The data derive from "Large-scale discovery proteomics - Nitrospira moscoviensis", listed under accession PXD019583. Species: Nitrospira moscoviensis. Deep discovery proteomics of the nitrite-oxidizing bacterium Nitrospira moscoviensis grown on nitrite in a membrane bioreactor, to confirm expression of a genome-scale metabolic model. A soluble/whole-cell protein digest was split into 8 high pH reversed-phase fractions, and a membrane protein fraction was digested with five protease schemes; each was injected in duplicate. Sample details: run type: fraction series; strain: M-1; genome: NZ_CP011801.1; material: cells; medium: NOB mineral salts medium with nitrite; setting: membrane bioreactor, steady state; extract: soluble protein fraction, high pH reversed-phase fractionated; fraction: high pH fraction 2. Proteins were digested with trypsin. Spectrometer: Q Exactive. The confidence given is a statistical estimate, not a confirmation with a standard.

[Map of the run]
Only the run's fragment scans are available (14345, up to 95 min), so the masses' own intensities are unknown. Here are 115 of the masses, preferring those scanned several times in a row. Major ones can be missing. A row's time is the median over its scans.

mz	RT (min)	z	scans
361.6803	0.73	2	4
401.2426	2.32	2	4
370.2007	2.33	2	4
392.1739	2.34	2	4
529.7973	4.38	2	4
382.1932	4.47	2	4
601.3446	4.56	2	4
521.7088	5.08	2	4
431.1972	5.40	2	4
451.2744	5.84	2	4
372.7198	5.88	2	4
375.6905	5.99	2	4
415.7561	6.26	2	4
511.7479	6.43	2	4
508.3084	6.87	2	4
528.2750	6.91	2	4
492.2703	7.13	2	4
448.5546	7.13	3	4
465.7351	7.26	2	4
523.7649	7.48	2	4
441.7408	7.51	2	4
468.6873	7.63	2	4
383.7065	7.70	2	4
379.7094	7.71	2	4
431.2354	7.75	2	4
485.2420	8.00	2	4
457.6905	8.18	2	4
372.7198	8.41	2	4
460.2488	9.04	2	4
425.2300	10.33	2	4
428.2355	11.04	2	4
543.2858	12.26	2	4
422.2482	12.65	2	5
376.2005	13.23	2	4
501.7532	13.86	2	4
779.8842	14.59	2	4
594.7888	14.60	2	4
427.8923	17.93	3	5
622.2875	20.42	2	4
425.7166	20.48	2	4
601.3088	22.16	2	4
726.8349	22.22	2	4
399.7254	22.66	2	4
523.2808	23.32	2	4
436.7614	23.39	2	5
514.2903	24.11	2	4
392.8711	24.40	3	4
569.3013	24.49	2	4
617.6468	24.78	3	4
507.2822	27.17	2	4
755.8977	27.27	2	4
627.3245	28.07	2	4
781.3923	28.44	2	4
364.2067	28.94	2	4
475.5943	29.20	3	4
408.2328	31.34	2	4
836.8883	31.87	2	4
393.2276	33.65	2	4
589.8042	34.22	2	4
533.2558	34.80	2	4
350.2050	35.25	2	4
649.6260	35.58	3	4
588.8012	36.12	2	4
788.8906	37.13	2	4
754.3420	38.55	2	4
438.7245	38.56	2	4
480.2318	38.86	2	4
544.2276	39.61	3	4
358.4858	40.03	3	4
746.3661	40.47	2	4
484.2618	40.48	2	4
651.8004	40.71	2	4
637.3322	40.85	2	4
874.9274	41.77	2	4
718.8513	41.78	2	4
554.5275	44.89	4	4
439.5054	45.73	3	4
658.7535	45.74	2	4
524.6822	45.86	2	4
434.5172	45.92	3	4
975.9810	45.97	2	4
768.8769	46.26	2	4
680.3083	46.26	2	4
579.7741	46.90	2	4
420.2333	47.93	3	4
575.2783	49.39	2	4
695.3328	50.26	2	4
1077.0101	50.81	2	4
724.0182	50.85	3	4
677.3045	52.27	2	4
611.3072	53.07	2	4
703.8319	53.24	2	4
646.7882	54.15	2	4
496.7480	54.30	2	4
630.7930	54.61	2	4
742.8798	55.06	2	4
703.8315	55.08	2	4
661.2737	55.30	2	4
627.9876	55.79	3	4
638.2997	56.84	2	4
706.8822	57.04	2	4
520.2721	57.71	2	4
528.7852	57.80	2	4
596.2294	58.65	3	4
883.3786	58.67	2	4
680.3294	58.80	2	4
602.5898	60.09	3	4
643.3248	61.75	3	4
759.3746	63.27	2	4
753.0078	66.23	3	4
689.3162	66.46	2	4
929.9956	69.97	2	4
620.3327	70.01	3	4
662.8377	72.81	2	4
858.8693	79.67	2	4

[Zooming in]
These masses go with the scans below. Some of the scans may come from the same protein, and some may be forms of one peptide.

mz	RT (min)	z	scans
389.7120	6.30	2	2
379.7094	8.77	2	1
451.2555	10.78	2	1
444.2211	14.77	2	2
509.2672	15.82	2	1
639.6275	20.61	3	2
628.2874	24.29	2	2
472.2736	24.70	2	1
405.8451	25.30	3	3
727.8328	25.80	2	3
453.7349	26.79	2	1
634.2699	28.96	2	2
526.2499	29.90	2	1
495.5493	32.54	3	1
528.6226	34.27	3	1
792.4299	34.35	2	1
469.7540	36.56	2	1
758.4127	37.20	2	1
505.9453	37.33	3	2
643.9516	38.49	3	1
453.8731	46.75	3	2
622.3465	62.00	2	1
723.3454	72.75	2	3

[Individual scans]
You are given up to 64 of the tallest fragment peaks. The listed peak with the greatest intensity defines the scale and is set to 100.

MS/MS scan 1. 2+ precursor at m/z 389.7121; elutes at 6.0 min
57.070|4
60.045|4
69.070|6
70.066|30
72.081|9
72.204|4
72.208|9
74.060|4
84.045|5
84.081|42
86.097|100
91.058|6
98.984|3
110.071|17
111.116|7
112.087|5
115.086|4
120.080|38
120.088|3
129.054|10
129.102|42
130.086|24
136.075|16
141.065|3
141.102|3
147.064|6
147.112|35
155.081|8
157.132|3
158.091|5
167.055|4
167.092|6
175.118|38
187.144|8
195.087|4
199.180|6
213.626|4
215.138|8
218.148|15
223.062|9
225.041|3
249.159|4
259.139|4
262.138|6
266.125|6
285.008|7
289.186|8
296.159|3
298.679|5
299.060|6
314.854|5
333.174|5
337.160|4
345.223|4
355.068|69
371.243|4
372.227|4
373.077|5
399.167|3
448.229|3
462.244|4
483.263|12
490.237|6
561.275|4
Annotated peaks:
* 147.112 = y1
* 218.148 = y2
* 289.186 = y3
* 213.626 = y4^2
* 483.263 = y5
* 298.679 = y6^2
* 296.159 = b3
* 490.237 = b5
* 561.275 = b6
* 129.102 = y1-18
* 130.086 = y1-17
* 84.045 = a1
* 155.081 = a2
* 462.244 = a5
* 266.125 = int(GHA)
* 337.160 = int(GHAA)
* 84.081 = imm(K-17)
* 86.097 = imm(L/I)
* 110.071 = imm(H)
Peptide call: [Gln->pyro-Glu]-QALGHAAK
Certainty: firm, 99%
From: Probable cytosol aminopeptidase (pepA, A0A0K2G6Y2)

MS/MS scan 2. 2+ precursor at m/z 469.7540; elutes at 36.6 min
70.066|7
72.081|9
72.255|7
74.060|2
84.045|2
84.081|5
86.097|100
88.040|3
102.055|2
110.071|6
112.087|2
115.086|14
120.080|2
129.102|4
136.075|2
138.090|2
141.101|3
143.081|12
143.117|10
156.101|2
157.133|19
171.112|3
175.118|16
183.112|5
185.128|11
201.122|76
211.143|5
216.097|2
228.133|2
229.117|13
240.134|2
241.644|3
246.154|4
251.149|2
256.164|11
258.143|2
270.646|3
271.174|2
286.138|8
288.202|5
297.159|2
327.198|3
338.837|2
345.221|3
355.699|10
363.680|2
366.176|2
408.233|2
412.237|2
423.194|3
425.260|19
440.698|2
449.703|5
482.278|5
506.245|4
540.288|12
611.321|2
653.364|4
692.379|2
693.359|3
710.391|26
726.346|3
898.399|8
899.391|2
Annotated peaks:
* 175.118 = y1
* 288.202 = y2
* 425.260 = y3
* 540.288 = y4
* 270.646 = y4^2
* 653.364 = y5
* 710.391 = y6
* 355.699 = y6^2
* 412.237 = y7^2
* 229.117 = b2
* 286.138 = b3
* 271.174 = y2-17
* 408.233 = y3-17
* 692.379 = y6-18
* 693.359 = y6-17
* 88.040 = a1
* 201.122 = a2
* 258.143 = a3
* 143.117 = int(LG-28)
* 171.112 = int(LG)
* 251.149 = int(HI)
* 366.176 = int(LDH)
* 423.194 = int(GLDH)
* 86.097 = imm(L/I)
* 110.071 = imm(H)
* 112.087 = imm(R-17)
Peptide call: DLGLDHIR
Certainty: firm, 99%
From: Probable cytosol aminopeptidase (pepA, A0A0K2G6Y2)
Apparently also in the isolation window: AALAALGDDEHVAR (3+, m/z 470.24): b2 143.081, y2 246.154, b3 256.164, b4 327.198, y3 345.221, y4 482.278, y5 611.321, y6 726.346, y8 898.399

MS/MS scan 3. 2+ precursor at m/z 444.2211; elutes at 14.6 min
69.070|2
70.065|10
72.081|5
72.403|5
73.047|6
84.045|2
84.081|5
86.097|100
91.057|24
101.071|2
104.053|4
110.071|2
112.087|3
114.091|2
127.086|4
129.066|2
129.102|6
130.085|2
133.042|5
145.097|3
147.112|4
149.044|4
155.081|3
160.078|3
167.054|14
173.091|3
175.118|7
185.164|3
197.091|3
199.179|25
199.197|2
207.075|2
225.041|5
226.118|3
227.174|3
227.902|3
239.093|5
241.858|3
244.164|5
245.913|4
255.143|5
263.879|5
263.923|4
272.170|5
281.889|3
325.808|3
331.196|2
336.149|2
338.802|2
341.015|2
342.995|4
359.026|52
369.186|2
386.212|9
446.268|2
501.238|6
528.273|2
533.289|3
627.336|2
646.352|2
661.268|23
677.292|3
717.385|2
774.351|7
Annotated peaks:
* 175.118 = y1
* 272.170 = y2
* 386.212 = y3
* 774.351 = y7
* 255.143 = y2-17
* 369.186 = y3-17
* 70.065 = imm(P)
* 84.045 = imm(E-18)
* 86.097 = imm(L/I)
* 104.053 = imm(M)
* 112.087 = imm(R-17)
Peptide call: LEAMGNPR
Certainty: good, 90%
From: Putative phage protein Gp37/Gp68 (NITMOv2_3047, A0A0K2GES2)

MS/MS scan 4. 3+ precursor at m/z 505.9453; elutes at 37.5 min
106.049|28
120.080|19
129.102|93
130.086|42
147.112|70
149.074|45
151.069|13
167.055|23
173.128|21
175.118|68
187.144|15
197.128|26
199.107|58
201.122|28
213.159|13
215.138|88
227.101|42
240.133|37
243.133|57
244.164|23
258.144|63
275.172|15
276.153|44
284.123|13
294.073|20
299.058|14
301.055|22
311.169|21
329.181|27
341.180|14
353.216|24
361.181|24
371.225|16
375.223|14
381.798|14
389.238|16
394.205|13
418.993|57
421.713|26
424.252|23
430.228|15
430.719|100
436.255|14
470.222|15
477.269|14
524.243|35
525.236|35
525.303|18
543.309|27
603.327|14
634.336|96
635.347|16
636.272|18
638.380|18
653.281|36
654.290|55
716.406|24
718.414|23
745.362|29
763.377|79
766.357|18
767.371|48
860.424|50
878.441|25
Annotated peaks:
* 147.112 = y1
* 276.153 = y2
* 389.238 = y3
* 634.336 = y6
* 763.377 = y7
* 860.424 = y8
* 430.719 = y8^2
* 258.144 = b2
* 371.225 = b3
* 129.102 = y1-18
* 130.086 = y1-17
* 745.362 = y7-18
* 421.713 = y8-18^2
* 240.133 = b2-18
* 353.216 = b3-18
* 638.380 = b6-18
* 284.123 = int(PEG)
Peptide call: EKLITAPEGTSLEK
Certainty: firm, 99%
From: Inosine-5'-monophosphate dehydrogenase (guaB, A0A0K2G9X3)

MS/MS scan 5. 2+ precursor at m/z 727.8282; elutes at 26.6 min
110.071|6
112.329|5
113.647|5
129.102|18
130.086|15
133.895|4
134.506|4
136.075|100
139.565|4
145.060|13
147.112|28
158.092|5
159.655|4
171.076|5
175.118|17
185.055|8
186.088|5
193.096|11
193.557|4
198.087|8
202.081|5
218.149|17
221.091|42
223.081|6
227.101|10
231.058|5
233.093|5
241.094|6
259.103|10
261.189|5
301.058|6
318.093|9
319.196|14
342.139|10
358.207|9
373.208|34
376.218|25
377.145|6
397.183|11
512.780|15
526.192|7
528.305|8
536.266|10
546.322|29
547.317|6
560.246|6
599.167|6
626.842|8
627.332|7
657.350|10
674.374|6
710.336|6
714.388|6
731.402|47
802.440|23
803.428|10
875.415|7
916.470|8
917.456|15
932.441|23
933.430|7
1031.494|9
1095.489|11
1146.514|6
Annotated peaks:
* 147.112 = y1
* 373.208 = y3
* 536.266 = y4
* 875.415 = y7
* 932.441 = y8
* 1095.489 = y9
* 145.060 = b2
* 259.103 = b3
* 129.102 = y1-18
* 130.086 = y1-17
* 241.094 = b3-18
* 342.139 = b4-18
* 397.183 = int(GPNQ)
* 136.075 = imm(Y)
Peptide call: GSNTYGPNQYPEK
Certainty: firm, 99%
From: dTDP-glucose 4,6-dehydratase (rmlB, A0A0K2GGY4)

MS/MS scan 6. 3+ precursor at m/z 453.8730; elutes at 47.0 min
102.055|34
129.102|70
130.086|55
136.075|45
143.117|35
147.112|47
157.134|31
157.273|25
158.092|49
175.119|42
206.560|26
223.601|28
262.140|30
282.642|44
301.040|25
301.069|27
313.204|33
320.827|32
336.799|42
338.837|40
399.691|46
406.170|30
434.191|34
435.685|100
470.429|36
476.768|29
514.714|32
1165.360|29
Annotated peaks: none made
Peptide call: not identified

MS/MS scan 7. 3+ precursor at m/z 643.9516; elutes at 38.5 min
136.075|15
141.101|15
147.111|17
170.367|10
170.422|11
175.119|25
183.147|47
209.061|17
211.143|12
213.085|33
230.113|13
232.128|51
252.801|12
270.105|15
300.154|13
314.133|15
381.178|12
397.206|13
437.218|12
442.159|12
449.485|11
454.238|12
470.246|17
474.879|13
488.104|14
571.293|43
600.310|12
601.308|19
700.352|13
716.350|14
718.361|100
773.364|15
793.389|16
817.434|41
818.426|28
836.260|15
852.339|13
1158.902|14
Annotated peaks: none made
Peptide call: unidentified

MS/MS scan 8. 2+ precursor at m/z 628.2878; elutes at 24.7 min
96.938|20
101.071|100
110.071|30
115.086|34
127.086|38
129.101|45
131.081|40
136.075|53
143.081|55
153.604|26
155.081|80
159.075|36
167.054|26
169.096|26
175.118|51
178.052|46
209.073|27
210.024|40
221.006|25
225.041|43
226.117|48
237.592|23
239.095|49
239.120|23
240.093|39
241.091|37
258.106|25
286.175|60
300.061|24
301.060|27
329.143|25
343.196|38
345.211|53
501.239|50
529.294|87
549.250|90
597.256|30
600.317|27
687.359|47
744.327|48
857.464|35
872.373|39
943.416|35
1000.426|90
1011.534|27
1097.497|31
Annotated peaks:
* 175.118 = y1
* 501.239 = y3
* 744.327 = y5
* 872.373 = y6
* 943.416 = y7
* 1000.426 = y8
* 1097.497 = y9
* 549.250 = y9^2
* 159.075 = b2
* 131.081 = a2
* 226.117 = int(APG)
* 597.256 = int(PGAQQD)
* 101.071 = imm(Q)
* 136.075 = imm(Y)
Peptide call: SAPGAQQDYYR
Certainty: firm, 99%
From: Uncharacterized protein (NITMOv2_1266, A0A0K2G9Z6)

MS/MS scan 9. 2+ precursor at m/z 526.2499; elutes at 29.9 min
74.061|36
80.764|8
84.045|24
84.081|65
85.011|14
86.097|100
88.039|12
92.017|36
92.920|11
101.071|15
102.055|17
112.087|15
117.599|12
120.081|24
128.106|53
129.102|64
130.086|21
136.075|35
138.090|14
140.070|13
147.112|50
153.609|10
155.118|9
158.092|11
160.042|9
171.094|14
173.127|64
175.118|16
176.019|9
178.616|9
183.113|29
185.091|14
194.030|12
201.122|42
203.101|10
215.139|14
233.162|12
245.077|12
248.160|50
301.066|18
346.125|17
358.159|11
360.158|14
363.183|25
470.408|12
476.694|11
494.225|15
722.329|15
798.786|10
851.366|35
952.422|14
Annotated peaks:
* 147.112 = y1
* 248.160 = y2
* 363.183 = y3
* 494.225 = y4
* 722.329 = y6
* 851.366 = y7
* 952.422 = y8
* 201.122 = b2
* 129.102 = y1-18
* 130.086 = y1-17
* 183.113 = b2-18
* 173.127 = a2
* 346.125 = int(TED)
* 358.159 = int(EDL)
* 360.158 = int(DLM)
* 74.061 = imm(T)
* 84.045 = imm(E-18)
* 84.081 = imm(K-17)
* 86.097 = imm(L/I)
* 88.039 = imm(D)
* 102.055 = imm(E)
Peptide call: VTEDLMDTK
Certainty: firm, 99%
From: Uncharacterized protein (NITMOv2_1266, A0A0K2G9Z6)

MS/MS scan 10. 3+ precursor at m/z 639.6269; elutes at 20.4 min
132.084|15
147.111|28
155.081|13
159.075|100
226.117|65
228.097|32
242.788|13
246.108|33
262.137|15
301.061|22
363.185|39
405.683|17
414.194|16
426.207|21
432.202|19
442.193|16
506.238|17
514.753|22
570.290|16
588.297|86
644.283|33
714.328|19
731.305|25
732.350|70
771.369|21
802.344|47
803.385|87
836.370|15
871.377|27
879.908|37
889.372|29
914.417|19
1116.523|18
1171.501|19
Annotated peaks:
* 147.111 = y1
* 262.137 = y2
* 363.185 = y3
* 588.297 = y5
* 732.350 = y7
* 803.385 = y8
* 514.753 = y10^2
* 879.908 = y17^2
* 159.075 = b2
* 246.108 = b3
* 802.344 = b8
* 889.372 = b9
* 570.290 = y5-18
* 714.328 = y7-18
* 914.417 = y9-17
* 506.238 = y10-17^2
* 228.097 = b3-18
* 871.377 = b9-18
* 226.117 = int(PQ)
* 414.194 = int(SPQT)
* 426.207 = int(GRPD)
* 432.202 = int(SMGR)
* 442.193 = int(PQTD)
Peptide call: SASMGRPDSPQAGSPQTDK
Certainty: firm, 99%
From: Putative Undecaprenyl-diphosphatase (NITMOv2_3445, A0A0K2GGU7)

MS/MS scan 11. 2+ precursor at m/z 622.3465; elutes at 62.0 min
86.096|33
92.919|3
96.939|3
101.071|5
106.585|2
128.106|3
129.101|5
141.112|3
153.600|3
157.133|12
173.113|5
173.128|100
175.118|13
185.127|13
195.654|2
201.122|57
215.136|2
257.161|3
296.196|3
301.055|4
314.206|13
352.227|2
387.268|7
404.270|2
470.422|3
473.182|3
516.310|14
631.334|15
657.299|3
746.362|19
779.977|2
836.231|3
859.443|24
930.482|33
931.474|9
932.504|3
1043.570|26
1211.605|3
Annotated peaks:
* 175.118 = y1
* 387.268 = y3
* 516.310 = y4
* 631.334 = y5
* 746.362 = y6
* 859.443 = y7
* 930.482 = y8
* 1043.570 = y9
* 201.122 = b2
* 314.206 = b3
* 257.161 = y2-17
* 296.196 = b3-18
* 173.128 = a2
* 157.133 = int(LA-28)
* 185.127 = int(LA)
* 473.182 = int(LDDE)
* 86.096 = imm(L/I)
Peptide call: TVLALDDEIVR
Certainty: firm, 99%
From: ParB-like N-terminal domain-containing protein (NITMOv2_0036, A0A0K2G6C6)

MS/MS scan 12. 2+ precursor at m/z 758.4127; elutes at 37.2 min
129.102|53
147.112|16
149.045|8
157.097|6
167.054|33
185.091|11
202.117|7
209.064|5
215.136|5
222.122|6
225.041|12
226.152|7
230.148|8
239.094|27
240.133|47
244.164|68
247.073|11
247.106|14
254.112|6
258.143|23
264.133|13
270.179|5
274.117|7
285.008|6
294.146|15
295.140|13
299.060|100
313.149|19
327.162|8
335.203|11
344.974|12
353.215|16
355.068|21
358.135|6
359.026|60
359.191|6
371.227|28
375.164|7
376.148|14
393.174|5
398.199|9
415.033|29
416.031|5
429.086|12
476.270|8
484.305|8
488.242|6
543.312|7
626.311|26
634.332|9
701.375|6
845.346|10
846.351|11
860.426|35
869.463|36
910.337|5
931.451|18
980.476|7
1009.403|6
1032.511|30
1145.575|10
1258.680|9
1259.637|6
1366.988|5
The same neutral mass as scan 4, in a different charge state and at about the same time. The peaks in common include scan 4's b2, b3, y1, y6 and y8.
Annotated peaks:
* 147.112 = y1
* 476.270 = y4
* 634.332 = y6
* 860.426 = y8
* 931.451 = y9
* 1032.511 = y10
* 1258.680 = y12
* 258.143 = b2
* 371.227 = b3
* 484.305 = b4
* 129.102 = y1-18
* 240.133 = b2-18
* 353.215 = b3-18
* 230.148 = a2
Peptide call: EKLITAPEGTSLEK
Certainty: firm, 99%
From: Inosine-5'-monophosphate dehydrogenase (guaB, A0A0K2G9X3)
Apparently also in the isolation window: MDSPSQPAASAIDPK (2+, m/z 757.86): y2 244.164, b2 247.073, y3 359.191, y5 543.312, y7 701.375, y9 869.463

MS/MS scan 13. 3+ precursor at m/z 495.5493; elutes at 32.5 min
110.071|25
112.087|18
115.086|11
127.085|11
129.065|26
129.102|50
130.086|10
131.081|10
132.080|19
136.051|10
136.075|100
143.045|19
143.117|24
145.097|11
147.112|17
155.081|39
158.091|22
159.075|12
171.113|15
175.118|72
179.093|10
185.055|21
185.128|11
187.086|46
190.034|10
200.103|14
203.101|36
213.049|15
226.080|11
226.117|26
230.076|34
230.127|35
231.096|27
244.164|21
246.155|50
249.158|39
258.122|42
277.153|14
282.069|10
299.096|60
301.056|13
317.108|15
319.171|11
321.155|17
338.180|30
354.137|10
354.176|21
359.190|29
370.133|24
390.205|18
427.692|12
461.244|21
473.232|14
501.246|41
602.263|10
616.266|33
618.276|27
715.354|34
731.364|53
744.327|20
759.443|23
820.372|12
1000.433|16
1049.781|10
Against scan 8, this peptide measures about 229.07 Da heavier. Shared peaks include scan 8's y1, y3 and y5.
Annotated peaks:
* 175.118 = y1
* 338.180 = y2
* 501.246 = y3
* 616.266 = y4
* 744.327 = y5
* 230.076 = b2
* 317.108 = b3
* 158.091 = y1-17
* 321.155 = y2-17
* 427.692 = y6-18^2
* 213.049 = b2-17
* 299.096 = b3-18
* 370.133 = b4-18
* 226.117 = int(APG)
* 354.176 = int(PGAQ)
* 112.087 = imm(R-17)
* 136.075 = imm(Y)
Peptide call: DNSAPGAQQDYYR
Certainty: firm, 99%
From: Uncharacterized protein (NITMOv2_1266, A0A0K2G9Z6)

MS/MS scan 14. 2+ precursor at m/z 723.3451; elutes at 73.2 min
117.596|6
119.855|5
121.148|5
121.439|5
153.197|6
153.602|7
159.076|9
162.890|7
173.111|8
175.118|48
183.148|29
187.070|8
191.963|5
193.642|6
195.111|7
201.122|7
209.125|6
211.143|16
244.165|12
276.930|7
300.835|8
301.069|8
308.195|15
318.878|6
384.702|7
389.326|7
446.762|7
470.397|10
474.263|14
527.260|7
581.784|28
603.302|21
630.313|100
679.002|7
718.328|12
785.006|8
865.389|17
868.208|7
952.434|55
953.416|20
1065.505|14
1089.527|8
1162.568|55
Annotated peaks:
* 175.118 = y1
* 474.263 = y4
* 603.302 = y5
* 718.328 = y6
* 865.389 = y7
* 952.434 = y8
* 1065.505 = y9
* 1162.568 = y10
* 581.784 = y10^2
* 630.313 = y11^2
* 187.070 = b2
* 159.076 = a2
* 183.148 = int(PL-28)
* 195.111 = int(PP)
* 201.122 = int(LS)
* 211.143 = int(PL)
* 308.195 = int(PPL)
Peptide call: DAPPLSFDEALDR
Certainty: firm, 99%
From: ParB-like N-terminal domain-containing protein (NITMOv2_0036, A0A0K2G6C6)

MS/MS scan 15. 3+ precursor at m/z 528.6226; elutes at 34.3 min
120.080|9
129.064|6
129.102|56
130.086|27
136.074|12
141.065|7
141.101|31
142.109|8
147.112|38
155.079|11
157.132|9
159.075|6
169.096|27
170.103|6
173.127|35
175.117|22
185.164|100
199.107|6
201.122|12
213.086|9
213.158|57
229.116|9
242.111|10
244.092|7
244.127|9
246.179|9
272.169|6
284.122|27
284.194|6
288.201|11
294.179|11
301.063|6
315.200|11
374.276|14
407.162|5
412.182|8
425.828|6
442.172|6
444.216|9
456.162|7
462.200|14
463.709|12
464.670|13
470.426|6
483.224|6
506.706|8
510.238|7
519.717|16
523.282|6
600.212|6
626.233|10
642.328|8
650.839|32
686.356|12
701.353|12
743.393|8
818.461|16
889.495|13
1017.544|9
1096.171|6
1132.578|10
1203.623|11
Annotated peaks:
* 147.112 = y1
* 246.179 = y2
* 374.276 = y3
* 818.461 = y7
* 889.495 = y8
* 1017.544 = y9
* 1132.578 = y10
* 1203.623 = y11
* 650.839 = y12^2
* 686.356 = y13^2
* 213.158 = b2
* 284.194 = b3
* 129.102 = y1-18
* 130.086 = y1-17
* 642.328 = y12-17^2
* 185.164 = a2
* 284.122 = int(PAD)
* 412.182 = int(PADQ)
Peptide call: VLAPADQATEVDKVK
Certainty: firm, 99%
From: Inosine-5'-monophosphate dehydrogenase (guaB, A0A0K2G9X3)

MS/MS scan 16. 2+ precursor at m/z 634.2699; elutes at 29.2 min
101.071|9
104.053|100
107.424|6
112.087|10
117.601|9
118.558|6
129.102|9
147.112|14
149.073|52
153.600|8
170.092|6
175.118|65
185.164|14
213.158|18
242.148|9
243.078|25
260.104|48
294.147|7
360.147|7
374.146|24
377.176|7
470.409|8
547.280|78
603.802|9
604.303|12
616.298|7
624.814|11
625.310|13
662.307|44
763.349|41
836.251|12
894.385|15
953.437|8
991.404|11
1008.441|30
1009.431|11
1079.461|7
Annotated peaks:
* 175.118 = y1
* 377.176 = y3
* 547.280 = y5
* 662.307 = y6
* 763.349 = y7
* 894.385 = y8
* 1008.441 = y9
* 260.104 = b2
* 374.146 = b3
* 360.147 = y3-17
* 991.404 = y9-17
* 243.078 = b2-17
* 101.071 = imm(Q)
* 104.053 = imm(M)
* 112.087 = imm(R-17)
Peptide call: MQNMTN[Deamidated]GISDR
Certainty: firm, 99%
From: Putative transcription regulator with HTH domain (NITMOv2_4357, A0A0K2GIE3)

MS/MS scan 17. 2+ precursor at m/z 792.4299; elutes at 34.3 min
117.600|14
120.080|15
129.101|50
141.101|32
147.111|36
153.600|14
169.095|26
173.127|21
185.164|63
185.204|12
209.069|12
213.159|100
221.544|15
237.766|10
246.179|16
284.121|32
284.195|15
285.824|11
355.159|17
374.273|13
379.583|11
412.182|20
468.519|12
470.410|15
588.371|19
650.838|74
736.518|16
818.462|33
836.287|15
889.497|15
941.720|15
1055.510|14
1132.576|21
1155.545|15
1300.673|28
Same neutral mass as scan 15, at another charge and at about the same time. Recurring here: scan 15's b3, y1, y2, y3, y7, y8, y10 and y12^2.
Annotated peaks:
* 147.111 = y1
* 246.179 = y2
* 374.273 = y3
* 588.371 = y5
* 818.462 = y7
* 889.497 = y8
* 1132.576 = y10
* 1300.673 = y12
* 650.838 = y12^2
* 213.159 = b2
* 284.195 = b3
* 129.101 = y1-18
* 185.164 = a2
* 141.101 = int(AP-28)
* 169.095 = int(AP)
* 284.121 = int(PAD)
* 355.159 = int(APAD)
* 412.182 = int(PADQ)
Peptide call: VLAPADQATEVDKVK
Certainty: firm, 99%
From: Inosine-5'-monophosphate dehydrogenase (guaB, A0A0K2G9X3)

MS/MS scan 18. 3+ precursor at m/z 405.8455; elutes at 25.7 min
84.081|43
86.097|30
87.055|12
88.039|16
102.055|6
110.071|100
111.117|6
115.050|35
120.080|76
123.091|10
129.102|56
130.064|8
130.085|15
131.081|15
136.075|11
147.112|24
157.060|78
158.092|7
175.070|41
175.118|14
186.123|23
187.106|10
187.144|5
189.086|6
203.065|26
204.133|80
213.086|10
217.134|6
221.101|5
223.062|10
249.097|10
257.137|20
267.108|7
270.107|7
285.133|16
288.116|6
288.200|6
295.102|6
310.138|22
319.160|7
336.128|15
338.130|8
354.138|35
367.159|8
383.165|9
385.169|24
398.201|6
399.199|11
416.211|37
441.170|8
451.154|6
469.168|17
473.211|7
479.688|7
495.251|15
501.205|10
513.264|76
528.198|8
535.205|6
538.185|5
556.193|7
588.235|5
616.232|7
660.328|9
Annotated peaks:
* 147.112 = y1
* 204.133 = y2
* 319.160 = y3
* 416.211 = y4
* 513.264 = y5
* 257.137 = y5^2
* 660.328 = y6
* 399.199 = y7^2
* 203.065 = b2
* 556.193 = b5
* 535.205 = b10^2
* 129.102 = y1-18
* 130.085 = y1-17
* 186.123 = y2-18
* 187.106 = y2-17
* 398.201 = y4-18
* 495.251 = y5-18
* 538.185 = b5-18
* 175.070 = a2
* 528.198 = a5
* 213.086 = int(PD)
* 249.097 = int(EH-18)
* 267.108 = int(EH)
* 270.107 = int(PDG)
* 285.133 = int(HF)
* 310.138 = int(PPD)
* 336.128 = int(SEH-18)
* 354.138 = int(SEH)
* 367.159 = int(PPDG)
* 469.168 = int(DSEH)
* 501.205 = int(SEHF)
* 84.081 = imm(K-17)
* 88.039 = imm(D)
* 102.055 = imm(E)
* 110.071 = imm(H)
* 120.080 = imm(F)
Peptide call: SDSEHFPPDGK
Certainty: firm, 99%
From: Exo-alpha-sialidase (NITMOv2_0447, A0A0K2G7E8)

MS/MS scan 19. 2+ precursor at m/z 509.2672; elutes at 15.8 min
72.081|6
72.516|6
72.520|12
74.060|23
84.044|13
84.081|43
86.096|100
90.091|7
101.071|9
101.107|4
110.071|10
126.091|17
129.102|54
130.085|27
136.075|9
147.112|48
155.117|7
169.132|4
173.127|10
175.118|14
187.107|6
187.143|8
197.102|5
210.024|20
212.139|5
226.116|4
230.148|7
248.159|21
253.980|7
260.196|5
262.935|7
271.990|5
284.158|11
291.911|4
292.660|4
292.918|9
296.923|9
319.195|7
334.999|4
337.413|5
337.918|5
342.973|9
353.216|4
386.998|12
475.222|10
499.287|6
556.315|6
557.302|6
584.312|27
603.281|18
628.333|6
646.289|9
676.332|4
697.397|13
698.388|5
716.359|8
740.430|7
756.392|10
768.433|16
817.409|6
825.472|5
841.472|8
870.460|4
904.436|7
Annotated peaks:
* 175.118 = y1
* 475.222 = y4
* 603.281 = y5
* 716.359 = y6
* 817.409 = y7
* 904.436 = y8
* 284.158 = b3-18
* 173.127 = a2
* 74.060 = imm(T)
* 84.044 = imm(Q-17)
* 86.096 = imm(L/I)
* 101.071 = imm(Q)
Peptide call: LSTIQNADR
Certainty: firm, 99%
From: Lipid A export ATP-binding/permease protein MsbA (msbA, A0A0K2GGG4)

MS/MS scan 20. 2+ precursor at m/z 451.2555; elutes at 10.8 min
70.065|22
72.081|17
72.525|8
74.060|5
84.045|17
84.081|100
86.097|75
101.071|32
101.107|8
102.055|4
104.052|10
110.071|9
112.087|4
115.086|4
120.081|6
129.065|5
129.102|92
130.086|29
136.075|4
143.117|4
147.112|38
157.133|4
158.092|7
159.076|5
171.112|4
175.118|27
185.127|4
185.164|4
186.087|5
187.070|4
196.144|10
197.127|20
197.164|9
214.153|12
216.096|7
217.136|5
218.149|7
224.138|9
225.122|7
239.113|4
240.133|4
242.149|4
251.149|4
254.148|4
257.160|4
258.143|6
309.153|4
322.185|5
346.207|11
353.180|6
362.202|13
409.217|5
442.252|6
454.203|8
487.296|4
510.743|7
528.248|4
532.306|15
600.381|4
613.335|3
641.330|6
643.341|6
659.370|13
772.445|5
Annotated peaks:
* 147.112 = y1
* 362.202 = y3
* 532.306 = y5
* 242.149 = b2
* 129.102 = y1-18
* 130.086 = y1-17
* 257.160 = y2-18
* 258.143 = y2-17
* 643.341 = y6-17
* 224.138 = b2-18
* 225.122 = b2-17
* 353.180 = b3-17
* 409.217 = b4-18
* 101.071 = a1
* 214.153 = a2
* 442.252 = prec-18^2
* 84.045 = imm(Q-17)
* 84.081 = imm(K-17)
* 86.097 = imm(L/I)
* 101.107 = imm(K)
Peptide call: QLQGISQK
Certainty: good, 95%
From: Putative HTH-type transcriptional regulator YtfH (NITMOv2_1944, A0A0K2GBN6)

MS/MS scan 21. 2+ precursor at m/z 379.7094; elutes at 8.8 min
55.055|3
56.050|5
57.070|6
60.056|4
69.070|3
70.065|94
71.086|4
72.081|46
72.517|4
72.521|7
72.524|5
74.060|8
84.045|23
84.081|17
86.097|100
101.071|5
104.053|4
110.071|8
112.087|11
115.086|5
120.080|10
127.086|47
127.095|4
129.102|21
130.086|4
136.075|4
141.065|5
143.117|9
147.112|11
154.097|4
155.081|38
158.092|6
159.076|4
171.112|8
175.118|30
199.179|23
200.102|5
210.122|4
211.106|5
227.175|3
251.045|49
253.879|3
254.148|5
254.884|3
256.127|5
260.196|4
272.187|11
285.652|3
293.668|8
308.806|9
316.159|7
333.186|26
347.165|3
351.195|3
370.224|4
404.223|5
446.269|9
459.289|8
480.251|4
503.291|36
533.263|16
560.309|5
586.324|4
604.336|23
Annotated peaks:
* 175.118 = y1
* 333.186 = y3
* 446.269 = y4
* 503.291 = y5
* 604.336 = y6
* 351.195 = y7^2
* 155.081 = b2
* 256.127 = b3
* 158.092 = y1-17
* 316.159 = y3-17
* 586.324 = y6-18
* 293.668 = y6-18^2
* 127.086 = a2
* 141.065 = int(TG-18)
* 143.117 = int(GI-28)
* 159.076 = int(TG)
* 171.112 = int(GI)
* 70.065 = imm(P)
* 74.060 = imm(T)
* 86.097 = imm(L/I)
* 112.087 = imm(R-17)
Peptide call: GPTGIGTR
Certainty: firm, 99%
From: Probable cytosol aminopeptidase (pepA, A0A0K2G6Y2)

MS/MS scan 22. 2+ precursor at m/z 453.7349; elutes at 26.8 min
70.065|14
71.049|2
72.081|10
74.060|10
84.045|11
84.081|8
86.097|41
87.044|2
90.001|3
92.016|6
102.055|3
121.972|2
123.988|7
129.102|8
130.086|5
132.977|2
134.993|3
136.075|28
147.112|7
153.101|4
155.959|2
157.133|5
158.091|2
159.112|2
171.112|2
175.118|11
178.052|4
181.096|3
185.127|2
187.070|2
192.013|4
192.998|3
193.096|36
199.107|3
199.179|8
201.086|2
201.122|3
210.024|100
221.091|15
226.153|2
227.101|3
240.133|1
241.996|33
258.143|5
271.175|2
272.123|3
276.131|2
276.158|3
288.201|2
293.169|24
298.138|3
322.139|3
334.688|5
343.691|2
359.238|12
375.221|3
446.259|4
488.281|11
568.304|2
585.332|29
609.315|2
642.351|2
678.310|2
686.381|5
Annotated peaks:
* 175.118 = y1
* 288.201 = y2
* 359.238 = y3
* 488.281 = y4
* 585.332 = y5
* 293.169 = y5^2
* 686.381 = y6
* 343.691 = y6^2
* 221.091 = b2
* 322.139 = b3
* 158.091 = y1-17
* 271.175 = y2-17
* 568.304 = y5-17
* 334.688 = y6-18^2
* 193.096 = a2
* 157.133 = int(AI-28)
* 171.112 = int(TP-28)
* 181.096 = int(TP-18)
* 185.127 = int(AI)
* 199.107 = int(TP)
* 201.086 = int(EA)
* 227.101 = int(PE)
* 298.138 = int(PEA)
* 70.065 = imm(P)
* 74.060 = imm(T)
* 84.045 = imm(E-18)
* 86.097 = imm(L/I)
* 102.055 = imm(E)
* 136.075 = imm(Y)
Peptide call: GYTPEAIR
Certainty: firm, 99%
From: Glutamine--tRNA ligase (glnS, A0A0K2GIC4)

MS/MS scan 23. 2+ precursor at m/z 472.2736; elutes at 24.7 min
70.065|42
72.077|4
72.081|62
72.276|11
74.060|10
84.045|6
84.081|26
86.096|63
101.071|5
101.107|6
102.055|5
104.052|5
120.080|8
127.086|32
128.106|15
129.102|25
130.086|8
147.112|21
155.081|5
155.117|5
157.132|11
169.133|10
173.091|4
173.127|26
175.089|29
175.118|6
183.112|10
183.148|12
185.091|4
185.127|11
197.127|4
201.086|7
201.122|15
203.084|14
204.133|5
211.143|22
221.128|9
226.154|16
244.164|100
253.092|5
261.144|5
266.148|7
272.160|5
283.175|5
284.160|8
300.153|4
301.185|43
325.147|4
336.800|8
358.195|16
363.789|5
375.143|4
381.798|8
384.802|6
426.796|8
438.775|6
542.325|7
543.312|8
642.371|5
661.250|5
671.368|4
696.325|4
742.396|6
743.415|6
Annotated peaks:
* 147.112 = y1
* 244.164 = y2
* 543.312 = y5
* 272.160 = y5^2
* 642.371 = y6
* 743.415 = y7
* 201.122 = b2
* 129.102 = y1-18
* 130.086 = y1-17
* 226.154 = y2-18
* 183.112 = b2-18
* 284.160 = b3-18
* 173.127 = a2
* 157.132 = int(AI-28)
* 185.127 = int(AI)
* 300.153 = int(AID)
* 70.065 = imm(P)
* 72.081 = imm(V)
* 74.060 = imm(T)
* 84.081 = imm(K-17)
* 86.096 = imm(L/I)
* 101.107 = imm(K)
Peptide call: VTTVAIDPK
Certainty: firm, 99%
From: BNR repeat protein (NITMOv2_0429, A0A0K2G7F3)

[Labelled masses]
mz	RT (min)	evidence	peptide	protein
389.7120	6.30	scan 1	[Gln->pyro-Glu]-QALGHAAK	pepA
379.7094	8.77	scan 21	GPTGIGTR	pepA
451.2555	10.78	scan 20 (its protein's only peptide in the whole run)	QLQGISQK	Putative HTH-type transcriptional regulator YtfH (A0A0K2GBN6) (rests on one peptide)
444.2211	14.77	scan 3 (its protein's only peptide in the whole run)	LEAMGNPR	Putative phage protein Gp37/Gp68 (A0A0K2GES2) (rests on one peptide)
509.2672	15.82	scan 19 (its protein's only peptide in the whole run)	LSTIQNADR	msbA (rests on one peptide)
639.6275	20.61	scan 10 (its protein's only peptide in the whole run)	SASMGRPDSPQAGSPQTDK	Putative Undecaprenyl-diphosphatase (A0A0K2GGU7) (rests on one peptide)
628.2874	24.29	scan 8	SAPGAQQDYYR	Uncharacterized protein (A0A0K2G9Z6)
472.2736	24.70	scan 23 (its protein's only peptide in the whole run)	VTTVAIDPK	BNR repeat protein (A0A0K2G7F3) (rests on one peptide)
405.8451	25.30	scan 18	SDSEHFPPDGK	Exo-alpha-sialidase (A0A0K2G7E8)
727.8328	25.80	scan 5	GSNTYGPNQYPEK	rmlB
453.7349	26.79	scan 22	GYTPEAIR	glnS
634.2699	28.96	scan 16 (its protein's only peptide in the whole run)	MQNMTN[Deamidated]GISDR	Putative transcription regulator with HTH domain (A0A0K2GIE3) (rests on one peptide)
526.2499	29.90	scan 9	VTEDLMDTK	Uncharacterized protein (A0A0K2G9Z6)
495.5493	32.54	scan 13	DNSAPGAQQDYYR	Uncharacterized protein (A0A0K2G9Z6)
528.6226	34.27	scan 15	VLAPADQATEVDKVK	guaB
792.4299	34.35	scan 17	VLAPADQATEVDKVK	guaB
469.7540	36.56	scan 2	DLGLDHIR	pepA
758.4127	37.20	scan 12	EKLITAPEGTSLEK	guaB
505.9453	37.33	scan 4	EKLITAPEGTSLEK	guaB
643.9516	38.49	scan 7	not assigned	-
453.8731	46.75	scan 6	not assigned	-
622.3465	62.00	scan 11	TVLALDDEIVR	ParB-like N-terminal domain-containing protein (A0A0K2G6C6)
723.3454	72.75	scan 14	DAPPLSFDEALDR	ParB-like N-terminal domain-containing protein (A0A0K2G6C6)

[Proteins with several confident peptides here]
- Scans 1, 2 and 21: 3 peptides of Probable cytosol aminopeptidase (pepA, A0A0K2G6Y2). These scans cover residues 87-102 and 484-491 of its 502 residues.
- Scans 4, 12, 15 and 17: 2 peptides of Inosine-5'-monophosphate dehydrogenase (guaB, A0A0K2G9X3). These scans cover residues 74-88 and 156-169 of its 488 residues.
- Scans 8, 9 and 13: 3 peptides of Uncharacterized protein (NITMOv2_1266, A0A0K2G9Z6). These scans cover residues 62-70 and 271-283 of its 322 residues.
- Scans 11 and 14: 2 peptides of ParB-like N-terminal domain-containing protein (NITMOv2_0036, A0A0K2G6C6). These scans cover residues 247-257 and 289-301 of its 330 residues.